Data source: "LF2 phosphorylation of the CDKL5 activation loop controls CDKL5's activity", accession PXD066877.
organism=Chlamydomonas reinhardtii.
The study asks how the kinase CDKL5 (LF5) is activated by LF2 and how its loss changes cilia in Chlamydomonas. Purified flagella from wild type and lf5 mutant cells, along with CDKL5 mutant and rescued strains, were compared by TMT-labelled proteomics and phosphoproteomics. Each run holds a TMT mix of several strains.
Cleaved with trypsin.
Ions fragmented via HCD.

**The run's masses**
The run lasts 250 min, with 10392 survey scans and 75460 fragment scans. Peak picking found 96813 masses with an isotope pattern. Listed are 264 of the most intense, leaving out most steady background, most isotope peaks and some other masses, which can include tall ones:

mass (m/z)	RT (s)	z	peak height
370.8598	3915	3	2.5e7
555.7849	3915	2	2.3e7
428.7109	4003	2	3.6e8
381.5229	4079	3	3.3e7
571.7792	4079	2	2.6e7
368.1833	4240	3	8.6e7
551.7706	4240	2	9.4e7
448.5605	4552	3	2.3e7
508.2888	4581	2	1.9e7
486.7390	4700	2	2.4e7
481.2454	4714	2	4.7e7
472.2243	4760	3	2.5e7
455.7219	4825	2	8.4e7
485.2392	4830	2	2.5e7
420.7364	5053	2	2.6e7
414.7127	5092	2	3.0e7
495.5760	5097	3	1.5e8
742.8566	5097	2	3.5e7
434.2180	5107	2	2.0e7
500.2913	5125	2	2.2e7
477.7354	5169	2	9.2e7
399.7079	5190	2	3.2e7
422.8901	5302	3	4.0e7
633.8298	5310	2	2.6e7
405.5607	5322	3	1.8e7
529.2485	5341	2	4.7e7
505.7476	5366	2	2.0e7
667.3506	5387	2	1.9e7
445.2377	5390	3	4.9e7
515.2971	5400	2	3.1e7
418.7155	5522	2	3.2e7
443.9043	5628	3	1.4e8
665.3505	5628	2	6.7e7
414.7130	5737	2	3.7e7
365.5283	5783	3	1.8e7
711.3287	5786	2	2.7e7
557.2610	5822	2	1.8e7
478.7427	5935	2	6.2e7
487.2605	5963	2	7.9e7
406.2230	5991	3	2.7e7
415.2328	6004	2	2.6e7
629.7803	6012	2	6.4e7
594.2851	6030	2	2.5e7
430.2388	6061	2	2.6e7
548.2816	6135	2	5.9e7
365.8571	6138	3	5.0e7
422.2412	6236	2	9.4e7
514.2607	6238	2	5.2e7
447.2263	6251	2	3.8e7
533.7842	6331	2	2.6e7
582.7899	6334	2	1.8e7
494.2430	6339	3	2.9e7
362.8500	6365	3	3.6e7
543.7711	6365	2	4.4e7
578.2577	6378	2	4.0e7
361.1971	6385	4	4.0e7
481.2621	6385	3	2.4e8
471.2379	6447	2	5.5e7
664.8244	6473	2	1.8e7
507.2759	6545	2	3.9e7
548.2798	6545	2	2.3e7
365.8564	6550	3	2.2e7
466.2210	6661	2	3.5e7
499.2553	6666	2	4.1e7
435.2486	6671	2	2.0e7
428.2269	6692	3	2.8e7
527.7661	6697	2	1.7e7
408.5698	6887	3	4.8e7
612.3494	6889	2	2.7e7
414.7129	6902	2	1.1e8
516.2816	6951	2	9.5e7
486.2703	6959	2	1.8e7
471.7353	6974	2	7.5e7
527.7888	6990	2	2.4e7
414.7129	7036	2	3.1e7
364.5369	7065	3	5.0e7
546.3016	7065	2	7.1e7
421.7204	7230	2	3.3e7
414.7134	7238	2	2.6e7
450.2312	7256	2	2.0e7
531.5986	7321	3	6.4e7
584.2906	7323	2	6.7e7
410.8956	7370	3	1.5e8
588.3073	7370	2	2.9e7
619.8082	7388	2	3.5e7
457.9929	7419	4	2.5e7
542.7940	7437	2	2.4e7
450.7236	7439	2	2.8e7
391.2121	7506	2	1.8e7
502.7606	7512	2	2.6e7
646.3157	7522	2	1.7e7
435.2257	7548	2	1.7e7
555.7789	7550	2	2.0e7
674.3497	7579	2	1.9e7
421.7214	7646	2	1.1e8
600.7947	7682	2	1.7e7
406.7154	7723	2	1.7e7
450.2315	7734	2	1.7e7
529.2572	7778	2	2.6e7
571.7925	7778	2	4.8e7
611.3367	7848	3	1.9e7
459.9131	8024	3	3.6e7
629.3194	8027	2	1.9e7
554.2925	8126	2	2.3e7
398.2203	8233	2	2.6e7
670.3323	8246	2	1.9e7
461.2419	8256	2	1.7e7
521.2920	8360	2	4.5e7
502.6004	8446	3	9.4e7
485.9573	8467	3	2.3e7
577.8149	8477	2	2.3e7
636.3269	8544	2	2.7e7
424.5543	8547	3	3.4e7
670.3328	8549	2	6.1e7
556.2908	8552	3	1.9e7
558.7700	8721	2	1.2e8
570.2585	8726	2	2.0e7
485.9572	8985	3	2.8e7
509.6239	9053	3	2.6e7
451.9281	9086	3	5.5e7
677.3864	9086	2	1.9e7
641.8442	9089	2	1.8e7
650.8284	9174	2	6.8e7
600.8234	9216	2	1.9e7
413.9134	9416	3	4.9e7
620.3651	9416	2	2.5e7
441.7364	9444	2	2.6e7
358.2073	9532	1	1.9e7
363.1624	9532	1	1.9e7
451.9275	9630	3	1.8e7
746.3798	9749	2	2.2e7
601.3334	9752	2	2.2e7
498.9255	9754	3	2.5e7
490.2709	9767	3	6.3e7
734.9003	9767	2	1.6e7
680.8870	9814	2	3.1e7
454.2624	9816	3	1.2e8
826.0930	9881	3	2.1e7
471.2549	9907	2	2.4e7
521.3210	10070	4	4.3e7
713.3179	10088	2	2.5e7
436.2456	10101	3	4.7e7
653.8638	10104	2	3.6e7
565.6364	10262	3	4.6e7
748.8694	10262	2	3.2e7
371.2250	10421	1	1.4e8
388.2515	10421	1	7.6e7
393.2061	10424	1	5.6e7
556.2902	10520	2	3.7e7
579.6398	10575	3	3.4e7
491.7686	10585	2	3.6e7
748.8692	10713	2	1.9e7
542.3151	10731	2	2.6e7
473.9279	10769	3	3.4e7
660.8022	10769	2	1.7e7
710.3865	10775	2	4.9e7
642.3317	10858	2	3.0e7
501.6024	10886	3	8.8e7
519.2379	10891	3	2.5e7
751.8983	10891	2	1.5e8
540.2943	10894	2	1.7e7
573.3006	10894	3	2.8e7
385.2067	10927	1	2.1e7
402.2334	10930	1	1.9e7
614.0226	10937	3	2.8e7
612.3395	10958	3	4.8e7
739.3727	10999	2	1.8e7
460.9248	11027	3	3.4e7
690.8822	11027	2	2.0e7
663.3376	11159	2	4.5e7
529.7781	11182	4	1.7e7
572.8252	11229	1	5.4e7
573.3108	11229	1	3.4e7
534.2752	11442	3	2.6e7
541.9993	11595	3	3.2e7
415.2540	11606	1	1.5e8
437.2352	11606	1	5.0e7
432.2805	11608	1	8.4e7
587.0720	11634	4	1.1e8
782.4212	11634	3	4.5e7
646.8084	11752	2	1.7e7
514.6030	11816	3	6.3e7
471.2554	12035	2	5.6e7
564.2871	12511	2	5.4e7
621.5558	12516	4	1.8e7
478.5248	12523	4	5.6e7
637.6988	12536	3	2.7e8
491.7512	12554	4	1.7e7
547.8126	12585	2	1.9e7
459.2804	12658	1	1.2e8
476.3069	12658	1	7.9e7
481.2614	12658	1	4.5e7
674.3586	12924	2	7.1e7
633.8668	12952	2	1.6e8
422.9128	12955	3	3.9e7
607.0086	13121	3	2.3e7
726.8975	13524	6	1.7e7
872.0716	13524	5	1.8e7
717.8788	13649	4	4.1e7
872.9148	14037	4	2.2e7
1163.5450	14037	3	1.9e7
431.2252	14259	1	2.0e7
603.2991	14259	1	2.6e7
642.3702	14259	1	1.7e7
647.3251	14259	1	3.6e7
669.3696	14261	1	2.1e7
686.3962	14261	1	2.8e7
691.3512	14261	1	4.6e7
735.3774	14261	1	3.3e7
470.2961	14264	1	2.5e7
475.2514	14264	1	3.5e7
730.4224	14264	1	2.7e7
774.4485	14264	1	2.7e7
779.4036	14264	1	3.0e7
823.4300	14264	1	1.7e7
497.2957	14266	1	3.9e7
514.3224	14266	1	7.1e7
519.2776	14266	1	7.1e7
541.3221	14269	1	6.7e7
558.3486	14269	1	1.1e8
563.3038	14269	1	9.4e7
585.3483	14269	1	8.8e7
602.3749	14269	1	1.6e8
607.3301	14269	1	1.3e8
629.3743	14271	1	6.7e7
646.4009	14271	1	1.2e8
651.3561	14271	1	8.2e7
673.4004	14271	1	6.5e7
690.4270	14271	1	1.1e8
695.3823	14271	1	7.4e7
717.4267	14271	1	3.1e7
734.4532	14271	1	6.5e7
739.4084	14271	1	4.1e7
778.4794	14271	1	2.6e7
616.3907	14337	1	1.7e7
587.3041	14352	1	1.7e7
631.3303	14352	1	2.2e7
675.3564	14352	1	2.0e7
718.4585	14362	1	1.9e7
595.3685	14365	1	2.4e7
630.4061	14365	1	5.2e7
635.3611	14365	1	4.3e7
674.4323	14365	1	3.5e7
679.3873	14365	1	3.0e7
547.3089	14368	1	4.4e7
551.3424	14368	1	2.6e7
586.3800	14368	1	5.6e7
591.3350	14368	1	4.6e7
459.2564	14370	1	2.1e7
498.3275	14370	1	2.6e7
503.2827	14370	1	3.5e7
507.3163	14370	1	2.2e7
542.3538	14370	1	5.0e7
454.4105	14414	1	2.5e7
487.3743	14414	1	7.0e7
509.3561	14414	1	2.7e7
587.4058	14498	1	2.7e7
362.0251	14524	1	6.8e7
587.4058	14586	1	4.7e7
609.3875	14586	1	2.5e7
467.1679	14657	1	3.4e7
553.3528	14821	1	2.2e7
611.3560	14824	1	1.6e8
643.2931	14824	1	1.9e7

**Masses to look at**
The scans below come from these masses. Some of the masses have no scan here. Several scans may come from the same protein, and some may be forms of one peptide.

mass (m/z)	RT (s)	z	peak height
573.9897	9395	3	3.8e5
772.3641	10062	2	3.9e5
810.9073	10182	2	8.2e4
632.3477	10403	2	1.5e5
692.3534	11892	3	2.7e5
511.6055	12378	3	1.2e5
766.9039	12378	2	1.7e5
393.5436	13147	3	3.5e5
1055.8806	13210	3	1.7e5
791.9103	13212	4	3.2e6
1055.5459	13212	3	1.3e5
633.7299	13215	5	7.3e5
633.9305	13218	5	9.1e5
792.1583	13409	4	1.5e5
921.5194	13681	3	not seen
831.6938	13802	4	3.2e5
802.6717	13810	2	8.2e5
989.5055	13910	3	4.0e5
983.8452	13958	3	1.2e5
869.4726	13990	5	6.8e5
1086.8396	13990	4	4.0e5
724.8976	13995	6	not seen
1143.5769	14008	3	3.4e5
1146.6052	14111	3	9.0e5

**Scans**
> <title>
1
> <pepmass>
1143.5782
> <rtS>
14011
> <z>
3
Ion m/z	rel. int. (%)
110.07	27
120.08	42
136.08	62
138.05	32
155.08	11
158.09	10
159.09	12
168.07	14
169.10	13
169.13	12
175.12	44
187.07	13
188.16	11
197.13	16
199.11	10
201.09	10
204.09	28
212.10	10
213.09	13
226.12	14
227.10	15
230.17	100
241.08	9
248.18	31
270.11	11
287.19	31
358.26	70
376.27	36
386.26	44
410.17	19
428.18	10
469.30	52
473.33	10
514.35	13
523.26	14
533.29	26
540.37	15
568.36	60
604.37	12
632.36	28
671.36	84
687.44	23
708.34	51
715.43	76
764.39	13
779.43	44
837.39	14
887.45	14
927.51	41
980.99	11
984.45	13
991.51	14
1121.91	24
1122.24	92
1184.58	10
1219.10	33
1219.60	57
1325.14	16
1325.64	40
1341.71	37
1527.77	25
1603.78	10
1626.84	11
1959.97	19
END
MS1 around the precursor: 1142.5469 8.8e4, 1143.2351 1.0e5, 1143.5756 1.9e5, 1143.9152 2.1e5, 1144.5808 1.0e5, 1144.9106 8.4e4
Labelled peaks: {"175.12": "y1 +R", "523.26": "y4 +GQY", "708.34": "y6 +GQ", "837.39": "y7 +E", "984.45": "y8 +F", "1341.71": "y9 +K(tmt)", "671.36": "y9++", "1527.77": "y11 +AD", "764.39": "y11++", "1626.84": "y12 +V", "887.45": "y13++ +F", "1959.97": "y15 +GE", "1219.10": "y20++", "1325.14": "y22++ +PD", "287.19": "b1 +(tmt)-G", "386.26": "b2 +V", "533.29": "b3 +M(ox)", "632.36": "b4 +V", "779.43": "b5 +F", "991.51": "b7 +PD", "158.09": "y1-NH3", "469.30": "b3-CH4SO", "568.36": "b4-CH4SO", "715.43": "b5-CH4SO", "927.51": "b7-CH4SO", "358.26": "a2", "604.37": "a4", "1121.91": "precursor-CH4SO+++", "187.07": "internal GE", "213.09": "internal PD", "270.11": "internal PDG", "428.18": "internal PDGGT", "120.08": "imm F", "136.08": "imm Y", "230.17": "whole tag", "1122.24": "precursor-CH4SO+++ isotope", "1219.60": "y20++ isotope", "1325.64": "y22++ isotope"}
Sequences that fit:
* (tmt)-GVM(ox)VFPDGGTYVGEFVADK(tmt)FEGQGQYR selected as M+1 (confident)

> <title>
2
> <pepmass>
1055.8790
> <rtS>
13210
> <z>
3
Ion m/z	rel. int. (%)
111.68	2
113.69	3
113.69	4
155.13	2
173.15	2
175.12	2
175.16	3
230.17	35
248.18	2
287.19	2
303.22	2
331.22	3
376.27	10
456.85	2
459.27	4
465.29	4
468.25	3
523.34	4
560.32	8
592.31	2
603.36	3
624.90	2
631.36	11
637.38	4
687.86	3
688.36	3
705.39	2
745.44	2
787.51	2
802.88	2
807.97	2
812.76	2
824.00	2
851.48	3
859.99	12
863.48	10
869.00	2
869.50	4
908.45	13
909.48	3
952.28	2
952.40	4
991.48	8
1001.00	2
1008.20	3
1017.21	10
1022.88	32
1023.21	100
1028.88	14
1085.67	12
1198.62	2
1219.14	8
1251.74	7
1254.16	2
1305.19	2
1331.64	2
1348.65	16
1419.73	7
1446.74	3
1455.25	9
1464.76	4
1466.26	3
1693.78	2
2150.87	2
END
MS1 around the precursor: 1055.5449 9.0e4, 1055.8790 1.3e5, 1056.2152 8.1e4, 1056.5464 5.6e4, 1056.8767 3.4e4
Labelled peaks: {"376.27": "y1 +K(tmt)", "523.34": "y2 +F", "637.38": "y3 +N", "863.48": "y5 +PE", "1348.65": "y9", "908.45": "y13++", "331.22": "b1 +(tmt)-T", "459.27": "b2 +Q", "560.32": "b3 +T", "631.36": "b4 +A", "1085.67": "b6 +PK(tmt)", "991.48": "y15-H3PO4++", "1254.16": "y18-H3PO4++", "1251.74": "b8-H3PO4", "859.99": "b12-H3PO4++", "303.22": "a1", "603.36": "a4", "1022.88": "precursor-H3PO4+++", "468.25": "internal PVRD", "230.17": "whole tag", "1023.21": "precursor-H3PO4+++ isotope"}
Sequences that fit:
* (tmt)-TQTAPK(tmt)PS(ph)PVRDPC(cam)NNPENFK(tmt) selected as M+1 (confident)

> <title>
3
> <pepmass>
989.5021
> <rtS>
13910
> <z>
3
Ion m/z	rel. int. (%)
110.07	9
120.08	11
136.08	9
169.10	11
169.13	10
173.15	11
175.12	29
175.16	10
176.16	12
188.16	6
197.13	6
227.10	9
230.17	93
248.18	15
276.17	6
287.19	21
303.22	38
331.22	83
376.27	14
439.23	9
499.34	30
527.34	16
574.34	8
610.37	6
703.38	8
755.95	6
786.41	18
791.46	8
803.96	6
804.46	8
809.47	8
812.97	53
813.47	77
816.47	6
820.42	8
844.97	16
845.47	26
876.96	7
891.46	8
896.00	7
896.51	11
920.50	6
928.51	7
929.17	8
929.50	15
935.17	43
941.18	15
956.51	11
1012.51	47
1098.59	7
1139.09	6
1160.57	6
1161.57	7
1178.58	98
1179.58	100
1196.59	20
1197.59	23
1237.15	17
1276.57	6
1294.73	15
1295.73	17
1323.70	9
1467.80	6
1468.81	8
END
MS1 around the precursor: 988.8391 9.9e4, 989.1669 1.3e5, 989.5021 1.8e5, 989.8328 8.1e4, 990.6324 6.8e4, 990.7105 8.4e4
Labelled peaks: {"175.12": "y1 +R", "276.17": "y2 +T", "439.23": "y3 +Y", "786.41": "y6 +SFI", "1012.51": "y8 +PE", "331.22": "b1 +(tmt)-T", "527.34": "b3 +PV", "844.97": "b11++", "1178.58": "y10-H3PO4", "610.37": "b4-CH4SO", "809.47": "b6-CH4SO", "303.22": "a1", "499.34": "a3", "574.34": "internal TK(tmt)D", "703.38": "internal ETK(tmt)D", "120.08": "imm F", "136.08": "imm Y", "230.17": "whole tag", "845.47": "b11++ isotope", "1179.58": "y10-H3PO4 isotope"}
Sequences that fit:
* (tmt)-TPVM(ox)AQLETK(tmt)DPS(ph)PESFIYTR selected as M+2 (probable)

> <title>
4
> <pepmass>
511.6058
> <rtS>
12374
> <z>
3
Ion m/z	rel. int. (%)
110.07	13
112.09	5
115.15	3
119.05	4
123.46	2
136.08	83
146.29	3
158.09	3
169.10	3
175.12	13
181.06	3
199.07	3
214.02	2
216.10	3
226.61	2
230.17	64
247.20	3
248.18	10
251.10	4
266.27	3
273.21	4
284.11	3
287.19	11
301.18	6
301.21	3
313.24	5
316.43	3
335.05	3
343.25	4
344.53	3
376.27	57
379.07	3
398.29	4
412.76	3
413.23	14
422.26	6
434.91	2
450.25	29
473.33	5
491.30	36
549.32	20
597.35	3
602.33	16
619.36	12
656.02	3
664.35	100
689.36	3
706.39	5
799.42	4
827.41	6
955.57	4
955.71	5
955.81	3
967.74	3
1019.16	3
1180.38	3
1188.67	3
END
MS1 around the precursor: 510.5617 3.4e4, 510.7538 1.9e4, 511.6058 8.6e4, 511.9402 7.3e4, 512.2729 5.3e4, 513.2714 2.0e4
Labelled peaks: {"376.27": "y1 +K(tmt)", "491.30": "y2 +D", "619.36": "y3 +Q", "706.39": "y4 +S", "287.19": "b1 +(tmt)-G", "450.25": "b2 +Y", "549.32": "b3 +V", "664.35": "b4 +D", "827.41": "b5 +Y", "602.33": "y3-NH3", "301.18": "y3-H2O++", "689.36": "y4-NH3", "422.26": "a2", "216.10": "internal SQ", "251.10": "internal YS", "136.08": "imm Y", "230.17": "whole tag"}
Sequences that fit:
* (tmt)-GYVDYSQDK(tmt) (confident)

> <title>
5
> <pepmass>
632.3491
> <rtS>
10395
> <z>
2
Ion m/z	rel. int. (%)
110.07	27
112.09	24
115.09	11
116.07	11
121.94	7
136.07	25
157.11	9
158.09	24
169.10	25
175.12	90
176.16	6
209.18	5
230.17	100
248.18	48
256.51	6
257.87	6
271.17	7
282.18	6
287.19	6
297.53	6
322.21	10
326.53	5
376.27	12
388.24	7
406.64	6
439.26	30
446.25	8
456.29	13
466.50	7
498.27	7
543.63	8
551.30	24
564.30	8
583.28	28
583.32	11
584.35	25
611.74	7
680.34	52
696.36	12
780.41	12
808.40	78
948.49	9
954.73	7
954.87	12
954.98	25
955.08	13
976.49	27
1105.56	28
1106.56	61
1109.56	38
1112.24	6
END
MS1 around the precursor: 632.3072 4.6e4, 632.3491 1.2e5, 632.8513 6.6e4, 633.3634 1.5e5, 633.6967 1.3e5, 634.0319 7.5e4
Labelled peaks: {"175.12": "y1 +R", "456.29": "y4 +PAL", "584.35": "y5 +Q", "287.19": "b1 +(tmt)-G", "388.24": "b2 +T", "551.30": "b3 +Y", "680.34": "b4 +E", "808.40": "b5 +Q", "976.49": "b7 +PA", "157.11": "y1-H2O", "158.09": "y1-NH3", "271.17": "y2-NH3", "439.26": "y4-NH3", "696.36": "y6-NH3", "780.41": "a5", "948.49": "a7", "169.10": "internal PA", "282.18": "internal PAL", "112.09": "imm R-NH3", "136.07": "imm Y", "230.17": "whole tag"}
Sequences that fit:
* (tmt)-GTYEQPALR (confident)

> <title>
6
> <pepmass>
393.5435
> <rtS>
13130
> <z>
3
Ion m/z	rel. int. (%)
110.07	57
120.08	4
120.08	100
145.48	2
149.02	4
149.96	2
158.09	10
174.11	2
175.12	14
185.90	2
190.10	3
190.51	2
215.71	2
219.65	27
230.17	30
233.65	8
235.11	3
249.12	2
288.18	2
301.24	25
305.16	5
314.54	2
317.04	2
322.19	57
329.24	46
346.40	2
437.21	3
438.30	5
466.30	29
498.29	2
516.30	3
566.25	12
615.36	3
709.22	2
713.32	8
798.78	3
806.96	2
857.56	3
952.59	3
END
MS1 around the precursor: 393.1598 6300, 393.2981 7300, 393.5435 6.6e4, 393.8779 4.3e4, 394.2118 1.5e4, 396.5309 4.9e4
Labelled peaks: {"175.12": "y1 +R", "322.19": "y2 +F", "437.21": "y3 +D", "566.25": "y4 +E", "713.32": "y5 +F", "329.24": "b1 +(tmt)-V", "466.30": "b2 +H", "233.65": "b2++", "158.09": "y1-NH3", "305.16": "y2-NH3", "301.24": "a1", "438.30": "a2", "110.07": "imm H", "120.08": "imm F", "230.17": "whole tag"}
Sequences that fit:
* (tmt)-VHFEDFR (confident)

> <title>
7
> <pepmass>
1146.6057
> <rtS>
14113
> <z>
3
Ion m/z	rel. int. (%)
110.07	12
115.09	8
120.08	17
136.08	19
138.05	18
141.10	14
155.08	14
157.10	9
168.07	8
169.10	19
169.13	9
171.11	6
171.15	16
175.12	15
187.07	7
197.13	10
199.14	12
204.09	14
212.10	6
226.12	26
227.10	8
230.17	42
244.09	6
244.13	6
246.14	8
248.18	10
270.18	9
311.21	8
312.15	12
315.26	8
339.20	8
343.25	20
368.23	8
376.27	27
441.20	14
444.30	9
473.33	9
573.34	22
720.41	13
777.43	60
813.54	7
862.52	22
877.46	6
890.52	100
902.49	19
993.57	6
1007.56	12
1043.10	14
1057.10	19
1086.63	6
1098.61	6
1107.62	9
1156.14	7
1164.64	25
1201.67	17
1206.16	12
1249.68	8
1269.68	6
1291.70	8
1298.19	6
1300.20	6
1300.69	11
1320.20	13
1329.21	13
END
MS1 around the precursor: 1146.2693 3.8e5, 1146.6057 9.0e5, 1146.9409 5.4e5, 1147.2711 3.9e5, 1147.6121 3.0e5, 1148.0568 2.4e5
Labelled peaks: {"246.14": "y3 +VGA", "343.25": "b1 +(tmt)-L", "444.30": "b2 +T", "573.34": "b3 +E", "720.41": "b4 +F", "777.43": "b5 +G", "890.52": "b6 +I", "1086.63": "b8 +PV", "1201.67": "b9 +D", "902.49": "b14++", "1007.56": "b16++ +PL", "1057.10": "b17++ +V", "1107.62": "b18++ +T", "1164.64": "b19++ +N", "1098.61": "b18-H2O++", "1156.14": "b19-NH3++", "1206.16": "b20-H3PO4++", "1249.68": "b21-H3PO4++", "1300.20": "b22-H3PO4++", "315.26": "a1", "862.52": "a6", "141.10": "internal PA-CO", "155.08": "internal GP", "157.10": "internal VG", "169.10": "internal PA", "169.13": "internal PV-CO", "171.11": "internal GI", "171.15": "internal VV-CO", "197.13": "internal PV", "199.14": "internal VV", "226.12": "internal GPA", "270.18": "internal GLV", "312.15": "internal PVD", "339.20": "internal PAGL", "441.20": "internal PVDE", "120.08": "imm F", "230.17": "whole tag"}
Sequences that fit:
* (tmt)-LTEFGIPVDELGFRPLVTNT(ph)STGPAGLVVGA selected as M+1 (likely)
* (tmt)-LTEFGIPVDELGFRPLVTNTS(ph)TGPAGLVVGA selected as M+1 (unlikely)
* (tmt)-LTEFGIPVDELGFRPLVT(ph)NTSTGPAGLVVGA selected as M+1 (unlikely)

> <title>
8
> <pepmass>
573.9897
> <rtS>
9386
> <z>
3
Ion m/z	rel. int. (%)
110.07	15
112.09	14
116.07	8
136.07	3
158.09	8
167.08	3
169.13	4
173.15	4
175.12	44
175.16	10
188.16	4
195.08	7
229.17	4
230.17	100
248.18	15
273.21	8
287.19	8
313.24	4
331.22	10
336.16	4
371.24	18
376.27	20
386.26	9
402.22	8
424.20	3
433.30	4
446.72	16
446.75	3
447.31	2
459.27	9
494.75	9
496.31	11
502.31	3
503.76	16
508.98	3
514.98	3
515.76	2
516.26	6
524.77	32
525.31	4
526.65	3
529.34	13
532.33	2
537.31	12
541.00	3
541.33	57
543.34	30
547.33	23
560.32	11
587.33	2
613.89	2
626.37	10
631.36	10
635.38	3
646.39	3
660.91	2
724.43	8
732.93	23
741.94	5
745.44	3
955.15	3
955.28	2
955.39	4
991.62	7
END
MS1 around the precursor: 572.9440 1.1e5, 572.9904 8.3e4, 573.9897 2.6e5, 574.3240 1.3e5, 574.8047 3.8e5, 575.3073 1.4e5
Labelled peaks: {"175.12": "y1 +R", "371.24": "y3 +PV", "331.22": "b1 +(tmt)-T", "459.27": "b2 +Q", "560.32": "b3 +T", "631.36": "b4 +A", "543.34": "b6++ +PK(tmt)", "158.09": "y1-NH3", "537.31": "y5-H3PO4", "991.62": "y7-H3PO4", "496.31": "y7-H3PO4++", "646.39": "y10-H3PO4++", "626.37": "b8-H3PO4++", "724.43": "b10-H3PO4++", "532.33": "a3", "541.33": "precursor-H3PO4+++", "112.09": "imm R-NH3", "230.17": "whole tag"}
Sequences that fit:
* (tmt)-TQTAPK(tmt)PS(ph)PVR (probable)

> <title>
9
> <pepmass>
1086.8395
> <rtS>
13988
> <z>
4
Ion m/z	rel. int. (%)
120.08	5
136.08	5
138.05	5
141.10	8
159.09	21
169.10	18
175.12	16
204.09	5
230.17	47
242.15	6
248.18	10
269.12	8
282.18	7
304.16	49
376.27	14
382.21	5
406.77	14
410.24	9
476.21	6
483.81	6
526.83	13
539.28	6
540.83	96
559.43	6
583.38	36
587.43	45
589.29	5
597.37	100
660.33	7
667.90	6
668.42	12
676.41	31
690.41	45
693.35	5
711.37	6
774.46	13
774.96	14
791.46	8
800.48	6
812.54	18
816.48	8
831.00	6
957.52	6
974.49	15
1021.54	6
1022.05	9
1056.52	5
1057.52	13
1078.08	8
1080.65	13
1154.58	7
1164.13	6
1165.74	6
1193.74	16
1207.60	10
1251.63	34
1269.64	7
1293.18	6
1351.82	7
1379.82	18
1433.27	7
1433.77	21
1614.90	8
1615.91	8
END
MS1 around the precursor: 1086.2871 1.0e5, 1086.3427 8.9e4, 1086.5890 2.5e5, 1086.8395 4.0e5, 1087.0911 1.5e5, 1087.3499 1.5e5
Labelled peaks: {"175.12": "y1 +R", "304.16": "y2 +E", "476.21": "y4 +GD", "589.29": "y5 +L", "660.33": "y6 +A", "974.49": "y9 +SNI", "587.43": "b1 +(tmt)-K(tmt)", "812.54": "b3 +PQ", "406.77": "b3++", "483.81": "b5++ +PG", "1080.65": "b6 +N", "540.83": "b6++", "1193.74": "b7 +L", "597.37": "b7++", "1379.82": "b8 +W", "690.41": "b8++", "774.46": "b10++ +PA", "831.00": "b11++ +L", "1057.52": "y10-H3PO4", "1154.58": "y11-H3PO4", "1251.63": "y12-H3PO4", "957.52": "y16-H3PO4++", "1021.54": "y17-H3PO4++", "1078.08": "y18-H3PO4++", "1164.13": "y20-H3PO4++", "1433.27": "y25-H3PO4++", "559.43": "a1", "1165.74": "a7", "1351.82": "a8", "141.10": "internal PA-CO", "169.10": "internal PA", "242.15": "internal LQ", "269.12": "internal PGN", "282.18": "internal PAL", "382.21": "internal PGNL", "410.24": "internal PALQ", "539.28": "internal PALQE", "120.08": "imm F", "159.09": "imm W", "230.17": "whole tag", "774.96": "b10++ isotope", "1022.05": "y17-H3PO4++ isotope", "1433.77": "y25-H3PO4++ isotope"}
Sequences that fit:
* (tmt)-K(tmt)PQPGNLWPALQETAIQASFK(tmt)PPT(ph)SNIALGDER selected as M+2 (probable)
* (tmt)-K(tmt)PQPGNLWPALQETAIQAS(ph)FK(tmt)PPTSNIALGDER selected as M+2 (unlikely)

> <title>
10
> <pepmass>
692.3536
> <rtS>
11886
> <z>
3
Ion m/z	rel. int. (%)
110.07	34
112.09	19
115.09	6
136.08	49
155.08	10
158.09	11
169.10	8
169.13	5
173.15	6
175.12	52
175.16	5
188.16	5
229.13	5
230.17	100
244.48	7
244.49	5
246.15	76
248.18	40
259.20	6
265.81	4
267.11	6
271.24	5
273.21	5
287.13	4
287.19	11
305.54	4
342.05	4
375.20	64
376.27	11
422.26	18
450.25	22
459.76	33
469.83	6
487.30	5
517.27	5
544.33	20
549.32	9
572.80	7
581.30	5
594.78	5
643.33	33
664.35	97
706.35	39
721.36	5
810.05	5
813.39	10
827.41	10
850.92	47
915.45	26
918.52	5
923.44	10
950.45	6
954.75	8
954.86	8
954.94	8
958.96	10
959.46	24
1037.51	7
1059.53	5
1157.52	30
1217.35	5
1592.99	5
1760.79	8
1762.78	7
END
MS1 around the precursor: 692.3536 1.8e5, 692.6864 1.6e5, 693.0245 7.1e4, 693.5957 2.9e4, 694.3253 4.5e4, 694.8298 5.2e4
Compared with scan 4, this peptide measures about 542.24 Da heavier. The peaks in common include scan 4's b1, b2, b3, b4 and b5. Shifted by that mass: scan 4's y1 to 918.52 (y6 here).
Labelled peaks: {"175.12": "y1 +R", "246.15": "y2 +A", "375.20": "y3 +E", "918.52": "y6 +K(tmt)AD", "459.76": "y6++", "517.27": "y7++ +D", "581.30": "y8++ +Q", "706.35": "y10++ +YS", "813.39": "y12++ +VD", "287.19": "b1 +(tmt)-G", "450.25": "b2 +Y", "549.32": "b3 +V", "664.35": "b4 +D", "827.41": "b5 +Y", "1157.52": "b8 +SQD", "850.92": "b11++ +K(tmt)AD", "915.45": "b12++ +E", "158.09": "y1-NH3", "229.13": "y2-NH3", "259.20": "a1", "422.26": "a2", "544.33": "internal DK(tmt)A", "112.09": "imm R-NH3", "136.08": "imm Y", "230.17": "whole tag"}
Sequences that fit:
* (tmt)-GYVDYSQDK(tmt)ADEAR (confident)

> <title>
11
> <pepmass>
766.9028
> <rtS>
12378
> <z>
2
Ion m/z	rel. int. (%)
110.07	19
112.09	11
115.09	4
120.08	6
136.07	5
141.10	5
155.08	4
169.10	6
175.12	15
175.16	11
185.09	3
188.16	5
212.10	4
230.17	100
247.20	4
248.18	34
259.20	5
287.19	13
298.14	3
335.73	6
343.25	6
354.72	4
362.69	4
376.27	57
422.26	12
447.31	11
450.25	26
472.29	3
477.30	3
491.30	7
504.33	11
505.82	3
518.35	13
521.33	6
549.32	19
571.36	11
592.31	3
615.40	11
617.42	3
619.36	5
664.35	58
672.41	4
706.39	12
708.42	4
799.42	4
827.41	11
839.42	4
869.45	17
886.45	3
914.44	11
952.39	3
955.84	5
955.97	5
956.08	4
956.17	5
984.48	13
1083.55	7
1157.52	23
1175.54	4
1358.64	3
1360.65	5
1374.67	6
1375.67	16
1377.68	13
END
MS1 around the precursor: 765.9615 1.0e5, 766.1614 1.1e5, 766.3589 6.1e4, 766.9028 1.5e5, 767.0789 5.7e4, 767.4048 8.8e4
Same neutral mass as scan 4, at another charge and at about the same time. Shared peaks include scan 4's b2, b3, b4, b5, y1, y2, y3 and y4.
Labelled peaks: {"376.27": "y1 +K(tmt)", "491.30": "y2 +D", "619.36": "y3 +Q", "706.39": "y4 +S", "869.45": "y5 +Y", "984.48": "y6 +D", "1083.55": "y7 +V", "287.19": "b1 +(tmt)-G", "450.25": "b2 +Y", "549.32": "b3 +V", "664.35": "b4 +D", "827.41": "b5 +Y", "914.44": "b6 +S", "1157.52": "b8 +QD", "259.20": "a1", "422.26": "a2", "521.33": "a3", "799.42": "a5", "886.45": "a6", "136.07": "imm Y", "230.17": "whole tag"}
Sequences that fit:
* (tmt)-GYVDYSQDK(tmt) (confident)

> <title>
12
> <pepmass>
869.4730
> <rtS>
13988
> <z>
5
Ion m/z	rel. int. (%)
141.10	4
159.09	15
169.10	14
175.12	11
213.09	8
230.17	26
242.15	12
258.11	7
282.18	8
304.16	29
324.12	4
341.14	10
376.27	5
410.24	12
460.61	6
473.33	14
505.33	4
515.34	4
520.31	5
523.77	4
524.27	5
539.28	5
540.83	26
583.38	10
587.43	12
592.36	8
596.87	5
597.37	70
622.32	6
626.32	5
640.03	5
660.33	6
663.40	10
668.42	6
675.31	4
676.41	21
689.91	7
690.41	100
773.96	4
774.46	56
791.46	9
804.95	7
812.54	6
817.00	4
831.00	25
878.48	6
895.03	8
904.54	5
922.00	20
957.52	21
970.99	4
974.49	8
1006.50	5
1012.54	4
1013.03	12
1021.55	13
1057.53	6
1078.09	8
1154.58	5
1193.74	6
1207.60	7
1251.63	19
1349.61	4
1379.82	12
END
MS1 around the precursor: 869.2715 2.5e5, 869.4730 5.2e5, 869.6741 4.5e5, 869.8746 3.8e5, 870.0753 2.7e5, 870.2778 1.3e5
Labelled peaks: {"175.12": "y1 +R", "304.16": "y2 +E", "660.33": "y6", "974.49": "y9 +SNI", "1349.61": "y12 +PPT(ph)", "675.31": "y12++", "970.99": "y15++ +SFK(tmt)", "1006.50": "y16++ +A", "587.43": "b1 +(tmt)-K(tmt)", "812.54": "b3 +PQ", "540.83": "b6++ +PGN", "1193.74": "b7 +L", "597.37": "b7++", "1379.82": "b8 +W", "690.41": "b8++", "774.46": "b10++ +PA", "831.00": "b11++ +L", "895.03": "b12++ +Q", "1057.53": "y10-H3PO4", "1154.58": "y11-H3PO4", "1251.63": "y12-H3PO4", "626.32": "y12-H3PO4++", "804.95": "y13-H3PO4++", "878.48": "y14-H3PO4++", "922.00": "y15-H3PO4++", "957.52": "y16-H3PO4++", "1021.55": "y17-H3PO4++", "1078.09": "y18-H3PO4++", "141.10": "internal PA-CO", "169.10": "internal PA", "242.15": "internal LQ", "258.11": "internal QE", "282.18": "internal PAL", "410.24": "internal PALQ", "505.33": "internal FK(tmt)", "539.28": "internal PALQE", "592.36": "internal SFK(tmt)", "663.40": "internal ASFK(tmt)", "159.09": "imm W", "230.17": "whole tag"}
Sequences that fit:
* (tmt)-K(tmt)PQPGNLWPALQETAIQASFK(tmt)PPT(ph)SNIALGDER selected as M+1 (probable)
* (tmt)-K(tmt)PQPGNLWPALQETAIQASFK(tmt)PPTS(ph)NIALGDER selected as M+1 (unlikely)

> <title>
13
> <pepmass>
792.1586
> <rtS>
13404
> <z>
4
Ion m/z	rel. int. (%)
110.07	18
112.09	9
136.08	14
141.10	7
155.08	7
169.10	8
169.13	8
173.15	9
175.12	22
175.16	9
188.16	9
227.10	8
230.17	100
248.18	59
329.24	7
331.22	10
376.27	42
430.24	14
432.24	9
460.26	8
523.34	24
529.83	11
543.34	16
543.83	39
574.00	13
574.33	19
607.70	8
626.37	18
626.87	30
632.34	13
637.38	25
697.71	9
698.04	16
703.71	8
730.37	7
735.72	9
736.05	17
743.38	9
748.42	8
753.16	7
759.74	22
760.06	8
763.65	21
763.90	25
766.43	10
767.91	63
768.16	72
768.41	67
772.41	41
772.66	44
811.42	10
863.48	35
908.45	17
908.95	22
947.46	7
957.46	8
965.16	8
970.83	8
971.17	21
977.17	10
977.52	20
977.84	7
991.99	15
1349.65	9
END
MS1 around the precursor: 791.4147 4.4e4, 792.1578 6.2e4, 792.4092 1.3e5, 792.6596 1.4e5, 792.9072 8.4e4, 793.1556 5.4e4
Labelled peaks: {"376.27": "y1 +K(tmt)", "523.34": "y2 +F", "637.38": "y3 +N", "766.43": "y4 +E", "863.48": "y5 +P", "432.24": "y5++", "977.52": "y6 +N", "908.45": "y13++", "331.22": "b1 +(tmt)-T", "460.26": "b2 +Q(deam)", "632.34": "b4 +TA", "543.83": "b6++ +PK(tmt)", "748.42": "y4-H2O", "626.87": "b8-H3PO4++", "112.09": "imm R-NH3", "230.17": "whole tag", "908.95": "y13++ isotope"}
Sequences that fit:
* (tmt)-TQ(deam)TAPK(tmt)PS(ph)PVRDPC(cam)NNPENFK(tmt) (probable)

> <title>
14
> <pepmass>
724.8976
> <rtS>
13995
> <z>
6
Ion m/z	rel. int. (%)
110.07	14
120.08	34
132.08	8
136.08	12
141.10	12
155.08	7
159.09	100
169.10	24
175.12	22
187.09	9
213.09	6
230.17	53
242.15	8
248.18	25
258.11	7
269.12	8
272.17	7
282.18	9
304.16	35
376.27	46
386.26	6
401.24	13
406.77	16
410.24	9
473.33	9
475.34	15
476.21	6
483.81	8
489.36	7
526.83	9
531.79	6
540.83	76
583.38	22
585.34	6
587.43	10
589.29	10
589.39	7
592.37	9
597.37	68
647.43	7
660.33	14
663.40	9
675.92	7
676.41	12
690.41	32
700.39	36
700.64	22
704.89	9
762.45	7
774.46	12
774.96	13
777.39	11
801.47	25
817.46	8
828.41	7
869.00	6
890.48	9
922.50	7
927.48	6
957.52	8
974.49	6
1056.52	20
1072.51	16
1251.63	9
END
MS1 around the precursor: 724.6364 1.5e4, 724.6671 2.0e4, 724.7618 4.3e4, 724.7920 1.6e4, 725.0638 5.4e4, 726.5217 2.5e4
Labelled peaks: {"175.12": "y1 +R", "304.16": "y2 +E", "476.21": "y4 +GD", "589.29": "y5 +L", "660.33": "y6 +A", "974.49": "y9 +SNI", "927.48": "y14++", "587.43": "b1 +(tmt)-K(tmt)", "406.77": "b3++ +PQ", "483.81": "b5++ +PG", "540.83": "b6++ +N", "597.37": "b7++ +L", "690.41": "b8++ +W", "774.46": "b10++ +PA", "1251.63": "y12-H3PO4", "957.52": "y16-H3PO4++", "141.10": "internal PA-CO", "155.08": "internal PG", "169.10": "internal PA", "242.15": "internal LQ", "258.11": "internal QE", "269.12": "internal PGN", "282.18": "internal PAL", "410.24": "internal PALQ", "592.37": "internal SFK(tmt)", "663.40": "internal ASFK(tmt)", "120.08": "imm F", "159.09": "imm W", "230.17": "whole tag", "774.96": "b10++ isotope"}
Sequences that fit:
* (tmt)-K(tmt)PQPGNLWPALQETAIQASFK(tmt)PPT(ph)SNIALGDER selected as M+2 (likely)
* (tmt)-K(tmt)PQPGNLWPALQETAIQAS(ph)FK(tmt)PPTSNIALGDER selected as M+2 (unlikely)
* (tmt)-K(tmt)PQPGNLWPALQETAIQASFK(tmt)PPTS(ph)NIALGDER selected as M+2 (unlikely)

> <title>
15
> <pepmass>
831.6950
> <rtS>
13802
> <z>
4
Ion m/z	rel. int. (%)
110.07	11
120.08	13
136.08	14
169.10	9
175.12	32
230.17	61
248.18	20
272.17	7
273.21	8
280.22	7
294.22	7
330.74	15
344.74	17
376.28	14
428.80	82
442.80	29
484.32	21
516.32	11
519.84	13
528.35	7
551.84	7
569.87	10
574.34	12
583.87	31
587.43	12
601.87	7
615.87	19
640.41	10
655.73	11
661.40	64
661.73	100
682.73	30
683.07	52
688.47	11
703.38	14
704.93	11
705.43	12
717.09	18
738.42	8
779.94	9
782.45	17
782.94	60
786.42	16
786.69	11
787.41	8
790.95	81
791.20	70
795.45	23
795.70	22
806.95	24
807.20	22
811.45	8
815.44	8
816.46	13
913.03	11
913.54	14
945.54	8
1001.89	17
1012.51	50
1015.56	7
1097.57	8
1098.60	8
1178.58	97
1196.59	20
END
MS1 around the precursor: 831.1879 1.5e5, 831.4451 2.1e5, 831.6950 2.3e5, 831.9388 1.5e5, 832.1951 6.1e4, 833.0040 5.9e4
Labelled peaks: {"175.12": "y1 +R", "786.42": "y6", "1012.51": "y8 +PE", "587.43": "b1 +(tmt)-K(tmt)", "294.22": "b1++", "688.47": "b2 +T", "344.74": "b2++", "442.80": "b4++ +PV", "516.32": "b5++ +M(ox)", "551.84": "b6++ +A", "615.87": "b7++ +Q", "682.73": "b12+++", "1178.58": "y10-H3PO4", "574.34": "internal TK(tmt)D", "703.38": "internal ETK(tmt)D", "120.08": "imm F", "136.08": "imm Y", "230.17": "whole tag", "683.07": "b12+++ isotope"}
Sequences that fit:
* (tmt)-K(tmt)TPVM(ox)AQLETK(tmt)DPS(ph)PESFIYTR selected as M+2 (possible)
* (tmt)-K(tmt)TPVM(ox)AQLET(ph)K(tmt)DPSPESFIYTR selected as M+2 (unlikely)

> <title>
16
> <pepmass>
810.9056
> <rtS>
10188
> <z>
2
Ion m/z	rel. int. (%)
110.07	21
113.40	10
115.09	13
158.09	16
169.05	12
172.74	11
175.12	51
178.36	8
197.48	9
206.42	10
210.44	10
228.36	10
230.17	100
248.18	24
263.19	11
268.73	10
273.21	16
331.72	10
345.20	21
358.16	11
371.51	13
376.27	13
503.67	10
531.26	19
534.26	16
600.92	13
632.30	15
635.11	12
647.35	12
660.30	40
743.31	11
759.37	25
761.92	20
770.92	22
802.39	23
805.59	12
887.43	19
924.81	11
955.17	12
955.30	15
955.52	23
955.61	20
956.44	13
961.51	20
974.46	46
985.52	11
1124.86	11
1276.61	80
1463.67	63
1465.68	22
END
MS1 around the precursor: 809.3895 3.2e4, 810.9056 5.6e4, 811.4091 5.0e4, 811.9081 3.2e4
Labelled peaks: {"175.12": "y1 +R", "534.26": "y5", "647.35": "y6 +I", "961.51": "y9 +VQS", "1276.61": "y12 +GEE", "345.20": "b1 +(tmt)-D", "531.26": "b3 +GE", "660.30": "b4 +E", "759.37": "b5 +V", "887.43": "b6 +Q", "974.46": "b7 +S", "158.09": "y1-NH3", "956.44": "b7-H2O", "632.30": "a4", "802.39": "precursor-NH3++", "358.16": "internal EEV", "230.17": "whole tag"}
Sequences that fit:
* (tmt)-DGEEVQSISTGNR (confident)

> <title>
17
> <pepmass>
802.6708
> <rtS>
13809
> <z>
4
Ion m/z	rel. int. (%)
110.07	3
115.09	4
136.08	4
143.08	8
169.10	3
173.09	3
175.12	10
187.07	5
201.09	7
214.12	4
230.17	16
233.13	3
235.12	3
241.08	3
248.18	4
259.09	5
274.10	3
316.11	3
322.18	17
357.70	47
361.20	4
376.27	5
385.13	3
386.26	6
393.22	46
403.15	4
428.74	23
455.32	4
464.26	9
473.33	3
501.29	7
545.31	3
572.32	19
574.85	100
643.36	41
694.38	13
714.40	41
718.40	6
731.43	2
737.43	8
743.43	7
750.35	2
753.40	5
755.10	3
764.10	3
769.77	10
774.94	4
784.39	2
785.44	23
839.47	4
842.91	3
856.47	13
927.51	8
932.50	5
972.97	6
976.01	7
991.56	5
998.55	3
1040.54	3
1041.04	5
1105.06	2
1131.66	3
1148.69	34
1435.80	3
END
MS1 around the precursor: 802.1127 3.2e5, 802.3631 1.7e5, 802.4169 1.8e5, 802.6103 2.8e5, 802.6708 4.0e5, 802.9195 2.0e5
Labelled peaks: {"175.12": "y1 +R", "361.20": "y2 +W", "694.38": "y5 +PHV", "1148.69": "y7 +PK(tmt)", "574.85": "y7++", "1435.80": "y10 +TAD", "718.40": "y10++", "774.94": "y11++ +I", "839.47": "y12++ +E", "932.50": "y14++ +GE", "976.01": "y15++ +S", "1040.54": "y16++ +E", "1105.06": "y17++ +E", "501.29": "b3 +(tmt)-AAE", "572.32": "b4 +A", "643.36": "b5 +A", "714.40": "b6 +A", "785.44": "b7 +A", "856.47": "b8 +A", "927.51": "b9 +A", "998.55": "b10 +A", "1131.66": "y7-NH3", "115.09": "internal AA-CO", "143.08": "internal AA", "173.09": "internal TA", "187.07": "internal GE", "201.09": "internal AE", "214.12": "internal AAA", "235.12": "internal PH", "241.08": "internal EE-H2O", "259.09": "internal EE", "274.10": "internal ESG", "316.11": "internal GEE", "403.15": "internal EESG", "455.32": "internal PK(tmt)", "110.07": "imm H", "230.17": "whole tag", "1041.04": "y16++ isotope"}
Sequences that fit:
* (tmt)-AAEAAAAAAAEESGEEITADPK(tmt)PHVWR selected as M+1 (confident)

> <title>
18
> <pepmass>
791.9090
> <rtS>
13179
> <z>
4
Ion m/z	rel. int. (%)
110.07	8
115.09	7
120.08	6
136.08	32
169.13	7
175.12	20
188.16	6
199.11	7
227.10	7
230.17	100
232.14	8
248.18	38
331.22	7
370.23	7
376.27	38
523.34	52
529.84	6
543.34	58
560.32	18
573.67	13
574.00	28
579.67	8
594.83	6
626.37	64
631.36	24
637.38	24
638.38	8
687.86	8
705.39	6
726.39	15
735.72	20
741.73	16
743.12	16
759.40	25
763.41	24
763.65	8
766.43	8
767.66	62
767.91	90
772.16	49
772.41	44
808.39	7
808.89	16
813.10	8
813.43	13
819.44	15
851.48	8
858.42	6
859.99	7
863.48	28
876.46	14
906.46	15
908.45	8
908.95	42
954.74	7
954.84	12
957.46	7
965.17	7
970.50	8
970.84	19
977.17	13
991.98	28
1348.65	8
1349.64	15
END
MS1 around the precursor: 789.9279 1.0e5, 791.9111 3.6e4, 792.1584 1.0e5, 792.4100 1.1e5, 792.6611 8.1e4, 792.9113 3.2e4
Against scan 13, this peptide measures about 1.00 Da lighter. Shared peaks include scan 13's b1, y1, y2, y3, y4, y5 and y13++. Shifted by that mass, divided by the ion's charge: scan 13's b4 to 631.36, b6++ to 543.34.
Labelled peaks: {"376.27": "y1 +K(tmt)", "523.34": "y2 +F", "637.38": "y3 +N", "766.43": "y4 +E", "863.48": "y5 +P", "1348.65": "y9", "908.45": "y13++", "331.22": "b1 +(tmt)-T", "560.32": "b3 +QT", "631.36": "b4 +A", "543.34": "b6++ +PK(tmt)", "626.37": "b8-H3PO4++", "859.99": "b12-H3PO4++", "120.08": "imm F", "230.17": "whole tag"}
Sequences that fit:
* (tmt)-TQTAPK(tmt)PS(ph)PVRDPC(cam)NNPENFK(tmt) (confident)

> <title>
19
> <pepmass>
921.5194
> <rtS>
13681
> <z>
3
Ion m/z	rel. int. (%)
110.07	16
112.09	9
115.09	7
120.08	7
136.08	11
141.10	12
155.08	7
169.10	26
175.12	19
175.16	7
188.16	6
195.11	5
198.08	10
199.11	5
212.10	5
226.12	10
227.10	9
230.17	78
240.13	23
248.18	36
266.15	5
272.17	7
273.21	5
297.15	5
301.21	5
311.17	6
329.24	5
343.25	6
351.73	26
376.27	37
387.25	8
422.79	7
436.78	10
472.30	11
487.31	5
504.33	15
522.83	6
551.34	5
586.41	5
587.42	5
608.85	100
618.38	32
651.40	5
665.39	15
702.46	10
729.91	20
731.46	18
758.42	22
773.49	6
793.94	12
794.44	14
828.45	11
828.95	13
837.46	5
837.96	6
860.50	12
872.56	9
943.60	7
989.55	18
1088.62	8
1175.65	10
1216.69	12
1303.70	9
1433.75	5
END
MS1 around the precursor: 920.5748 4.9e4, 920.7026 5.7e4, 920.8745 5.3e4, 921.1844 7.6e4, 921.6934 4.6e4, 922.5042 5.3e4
Labelled peaks: {"376.27": "y1 +K(tmt)", "504.33": "y2 +Q", "618.38": "y3 +N", "731.46": "y4 +L", "860.50": "y5 +E", "989.55": "y6 +E", "1088.62": "y7 +V", "1175.65": "y8 +S", "1303.70": "y10 +GA", "702.46": "b2 +(tmt)-K(tmt)D", "351.73": "b2++", "773.49": "b3 +A", "387.25": "b3++", "872.56": "b4 +V", "436.78": "b4++", "943.60": "b5 +A", "472.30": "b5++", "522.83": "b6++ +T", "551.34": "b7++ +G", "1216.69": "b8 +D", "608.85": "b8++", "665.39": "b9++ +I", "729.91": "b10++ +E", "758.42": "b11++ +G", "793.94": "b12++ +A", "837.46": "b13++ +S", "487.31": "y2-NH3", "828.45": "b13-H2O++", "230.17": "whole tag", "794.44": "b12++ isotope", "828.95": "b13-H2O++ isotope", "837.96": "b13++ isotope"}
Sequences that fit:
* (tmt)-K(tmt)DAVATGDIEGASVEELNQK(tmt) selected as M+1 (probable)

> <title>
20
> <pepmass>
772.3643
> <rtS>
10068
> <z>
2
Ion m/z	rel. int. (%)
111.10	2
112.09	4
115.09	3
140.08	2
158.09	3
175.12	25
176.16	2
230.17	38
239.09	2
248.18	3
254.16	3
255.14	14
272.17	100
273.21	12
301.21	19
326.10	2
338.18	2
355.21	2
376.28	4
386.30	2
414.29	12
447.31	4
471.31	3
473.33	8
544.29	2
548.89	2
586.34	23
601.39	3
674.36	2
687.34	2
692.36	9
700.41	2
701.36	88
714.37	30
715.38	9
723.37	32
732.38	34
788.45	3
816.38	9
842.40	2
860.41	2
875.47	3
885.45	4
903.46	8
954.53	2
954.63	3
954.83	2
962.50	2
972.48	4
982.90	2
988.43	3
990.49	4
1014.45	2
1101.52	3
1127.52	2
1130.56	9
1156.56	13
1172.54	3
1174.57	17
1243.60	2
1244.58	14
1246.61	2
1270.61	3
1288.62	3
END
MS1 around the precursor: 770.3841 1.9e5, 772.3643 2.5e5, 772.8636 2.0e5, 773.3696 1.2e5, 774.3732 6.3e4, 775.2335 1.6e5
Labelled peaks: {"175.12": "y1 +R", "272.17": "y2 +P", "301.21": "b1 +(tmt)-A", "414.29": "b2 +L", "471.31": "b3 +G", "586.34": "b4 +D", "715.38": "b5 +E", "903.46": "b7 +ST", "990.49": "b8 +S", "158.09": "y1-NH3", "254.16": "y2-H2O", "255.14": "y2-NH3", "355.21": "y3-H3PO4", "860.41": "y8-H3PO4", "885.45": "b7-H2O", "972.48": "b8-H2O", "1174.57": "b10-H3PO4", "273.21": "a1", "386.30": "a2", "875.47": "a7", "962.50": "a8", "723.37": "precursor-H3PO4++", "112.09": "imm R-NH3", "230.17": "whole tag"}
Sequences that fit:
* (tmt)-ALGDESTSTT(ph)PR (confident)

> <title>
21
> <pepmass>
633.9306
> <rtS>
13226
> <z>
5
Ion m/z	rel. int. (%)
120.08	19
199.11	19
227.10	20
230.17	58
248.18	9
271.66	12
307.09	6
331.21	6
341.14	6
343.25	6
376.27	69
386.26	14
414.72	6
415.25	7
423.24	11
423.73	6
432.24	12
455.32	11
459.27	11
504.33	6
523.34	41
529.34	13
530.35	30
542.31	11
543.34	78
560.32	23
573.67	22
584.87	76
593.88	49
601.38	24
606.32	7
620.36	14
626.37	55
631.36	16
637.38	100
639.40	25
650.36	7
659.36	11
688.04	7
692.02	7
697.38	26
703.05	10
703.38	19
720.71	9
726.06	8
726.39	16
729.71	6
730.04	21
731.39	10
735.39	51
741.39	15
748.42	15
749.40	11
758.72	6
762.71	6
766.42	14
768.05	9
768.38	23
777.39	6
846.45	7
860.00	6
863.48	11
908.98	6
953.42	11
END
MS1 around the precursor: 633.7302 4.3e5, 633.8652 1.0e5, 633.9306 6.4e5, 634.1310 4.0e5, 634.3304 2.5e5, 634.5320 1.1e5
Labelled peaks: {"376.27": "y1 +K(tmt)", "523.34": "y2 +F", "637.38": "y3 +N", "766.42": "y4 +E", "863.48": "y5 +P", "432.24": "y5++", "331.21": "b1 +(tmt)-T", "459.27": "b2 +Q", "560.32": "b3 +T", "631.36": "b4 +A", "543.34": "b6++ +PK(tmt)", "908.98": "b12++", "606.32": "b12+++", "692.02": "b14+++ +PC(cam)", "730.04": "b15+++ +N", "768.05": "b16+++ +N", "620.36": "y3-NH3", "748.42": "y4-H2O", "749.40": "y4-NH3", "846.45": "y5-NH3", "423.24": "y5-H2O++", "423.73": "y5-NH3++", "542.31": "b3-H2O", "626.37": "b8-H3PO4++", "860.00": "b12-H3PO4++", "199.11": "internal PE-CO", "227.10": "internal PE", "341.14": "internal NPE", "455.32": "internal PK(tmt)", "120.08": "imm F", "230.17": "whole tag", "768.38": "b16+++ isotope"}
Sequences that fit:
* (tmt)-TQTAPK(tmt)PS(ph)PVRDPC(cam)NNPENFK(tmt) selected as M+1 (probable)

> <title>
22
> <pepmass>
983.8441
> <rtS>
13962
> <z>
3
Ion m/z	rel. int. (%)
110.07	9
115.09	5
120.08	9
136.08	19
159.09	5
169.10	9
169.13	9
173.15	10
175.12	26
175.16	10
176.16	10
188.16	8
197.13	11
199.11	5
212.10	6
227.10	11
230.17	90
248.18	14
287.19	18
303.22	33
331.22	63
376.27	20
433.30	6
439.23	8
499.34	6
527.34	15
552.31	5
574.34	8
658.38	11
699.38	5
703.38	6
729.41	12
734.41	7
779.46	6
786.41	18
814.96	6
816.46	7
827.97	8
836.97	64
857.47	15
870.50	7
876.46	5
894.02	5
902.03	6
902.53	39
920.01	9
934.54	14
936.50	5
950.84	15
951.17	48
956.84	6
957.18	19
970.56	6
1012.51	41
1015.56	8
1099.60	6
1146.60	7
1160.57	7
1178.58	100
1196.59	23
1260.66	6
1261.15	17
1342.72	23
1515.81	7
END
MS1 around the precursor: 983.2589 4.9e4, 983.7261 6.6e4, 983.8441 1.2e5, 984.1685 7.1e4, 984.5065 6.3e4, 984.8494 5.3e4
Labelled peaks: {"175.12": "y1 +R", "439.23": "y3 +YT", "552.31": "y4 +I", "699.38": "y5 +F", "786.41": "y6 +S", "1012.51": "y8 +PE", "331.22": "b1 +(tmt)-T", "527.34": "b3 +PV", "658.38": "b4 +M", "729.41": "b5 +A", "857.47": "b6 +Q", "970.56": "b7 +L", "1099.60": "b8 +E", "779.46": "b10++ +TK(tmt)", "836.97": "b11++ +D", "1178.58": "y10-H3PO4", "876.46": "y13-H3PO4++", "1260.66": "y20-H3PO4++", "827.97": "b11-H2O++", "920.01": "b13-H3PO4++", "303.22": "a1", "499.34": "a3", "950.84": "precursor-H3PO4+++", "169.13": "internal PV-CO", "197.13": "internal PV", "199.11": "internal PE-CO", "227.10": "internal PE", "574.34": "internal TK(tmt)D", "703.38": "internal ETK(tmt)D", "120.08": "imm F", "136.08": "imm Y", "230.17": "whole tag", "951.17": "precursor-H3PO4+++ isotope", "1261.15": "y20-H3PO4++ isotope"}
Sequences that fit:
* (tmt)-TPVMAQLETK(tmt)DPS(ph)PESFIYTR selected as M+1 (probable)

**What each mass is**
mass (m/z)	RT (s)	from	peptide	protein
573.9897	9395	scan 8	(tmt)-TQTAPK(tmt)PS(ph)PVR	EF-hand domain-containing protein (A8I1S7)
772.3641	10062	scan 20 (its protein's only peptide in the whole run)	(tmt)-ALGDESTSTT(ph)PR	Methyltransferase domain-containing protein (A0A2K3CNU8) (rests on one peptide)
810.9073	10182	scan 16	(tmt)-DGEEVQSISTGNR	RSP1
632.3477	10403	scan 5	(tmt)-GTYEQPALR	RSP1
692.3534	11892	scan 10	(tmt)-GYVDYSQDK(tmt)ADEAR	EF-hand domain-containing protein (A8I1S7)
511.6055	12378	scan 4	(tmt)-GYVDYSQDK(tmt)	EF-hand domain-containing protein (A8I1S7)
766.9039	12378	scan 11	(tmt)-GYVDYSQDK(tmt)	EF-hand domain-containing protein (A8I1S7)
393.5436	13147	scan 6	(tmt)-VHFEDFR	EF-hand domain-containing protein (A8I1S7)
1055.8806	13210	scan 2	(tmt)-TQTAPK(tmt)PS(ph)PVRDPC(cam)NNPENFK(tmt) selected as M+1	EF-hand domain-containing protein (A8I1S7)
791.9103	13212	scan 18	(tmt)-TQTAPK(tmt)PS(ph)PVRDPC(cam)NNPENFK(tmt)	EF-hand domain-containing protein (A8I1S7)
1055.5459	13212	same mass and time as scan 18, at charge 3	(tmt)-TQTAPK(tmt)PS(ph)PVRDPC(cam)NNPENFK(tmt)	EF-hand domain-containing protein (A8I1S7)
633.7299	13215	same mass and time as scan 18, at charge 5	(tmt)-TQTAPK(tmt)PS(ph)PVRDPC(cam)NNPENFK(tmt)	EF-hand domain-containing protein (A8I1S7)
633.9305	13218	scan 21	(tmt)-TQTAPK(tmt)PS(ph)PVRDPC(cam)NNPENFK(tmt) selected as M+1	EF-hand domain-containing protein (A8I1S7)
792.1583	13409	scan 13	(tmt)-TQ(deam)TAPK(tmt)PS(ph)PVRDPC(cam)NNPENFK(tmt)	EF-hand domain-containing protein (A8I1S7)
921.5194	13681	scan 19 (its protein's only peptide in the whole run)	(tmt)-K(tmt)DAVATGDIEGASVEELNQK(tmt) selected as M+1	DRC4 (rests on one peptide)
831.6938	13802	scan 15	(tmt)-K(tmt)TPVM(ox)AQLETK(tmt)DPS(ph)PESFIYTR selected as M+2 (site uncertain)	EF-hand domain-containing protein (A8I1S7)
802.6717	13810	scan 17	(tmt)-AAEAAAAAAAEESGEEITADPK(tmt)PHVWR selected as M+1	RSP1
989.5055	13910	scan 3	(tmt)-TPVM(ox)AQLETK(tmt)DPS(ph)PESFIYTR selected as M+2	EF-hand domain-containing protein (A8I1S7)
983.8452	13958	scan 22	(tmt)-TPVMAQLETK(tmt)DPS(ph)PESFIYTR selected as M+1	EF-hand domain-containing protein (A8I1S7)
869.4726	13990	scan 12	(tmt)-K(tmt)PQPGNLWPALQETAIQASFK(tmt)PPT(ph)SNIALGDER selected as M+1 (site uncertain)	EF-hand domain-containing protein (A8I1S7)
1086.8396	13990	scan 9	(tmt)-K(tmt)PQPGNLWPALQETAIQASFK(tmt)PPT(ph)SNIALGDER selected as M+2 (site uncertain)	EF-hand domain-containing protein (A8I1S7)
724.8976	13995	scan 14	(tmt)-K(tmt)PQPGNLWPALQETAIQASFK(tmt)PPT(ph)SNIALGDER selected as M+2 (site uncertain)	EF-hand domain-containing protein (A8I1S7)
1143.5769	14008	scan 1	(tmt)-GVM(ox)VFPDGGTYVGEFVADK(tmt)FEGQGQYR selected as M+1	RSP1
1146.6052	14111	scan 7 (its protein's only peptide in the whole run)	(tmt)-LTEFGIPVDELGFRPLVTNT(ph)STGPAGLVVGA selected as M+1 (site uncertain)	DRC4 (rests on one peptide)

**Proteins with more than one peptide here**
- Scans 1, 5, 16 and 17: 4 peptides of Flagellar radial spoke protein 1 (RSP1, Q27YU0). These scans cover residues 279-291, 500-526, 613-639 and 682-690 of its 814 residues.
- Scans 2, 3, 4, 6, 8, 9, 10, 11, 12, 13, 14, 15, 18, 21 and 22: 8 peptides of EF-hand domain-containing protein (CHLRE_10g466650v5, A8I1S7). These scans cover residues 33-108, 202-208 and 258-271 of its 352 residues.
- Scans 7 and 19: 2 peptides of Dynein regulatory complex subunit 4 (DRC4, Q7XJ96). These scans cover residues 14-33 and 441-471 of its 471 residues.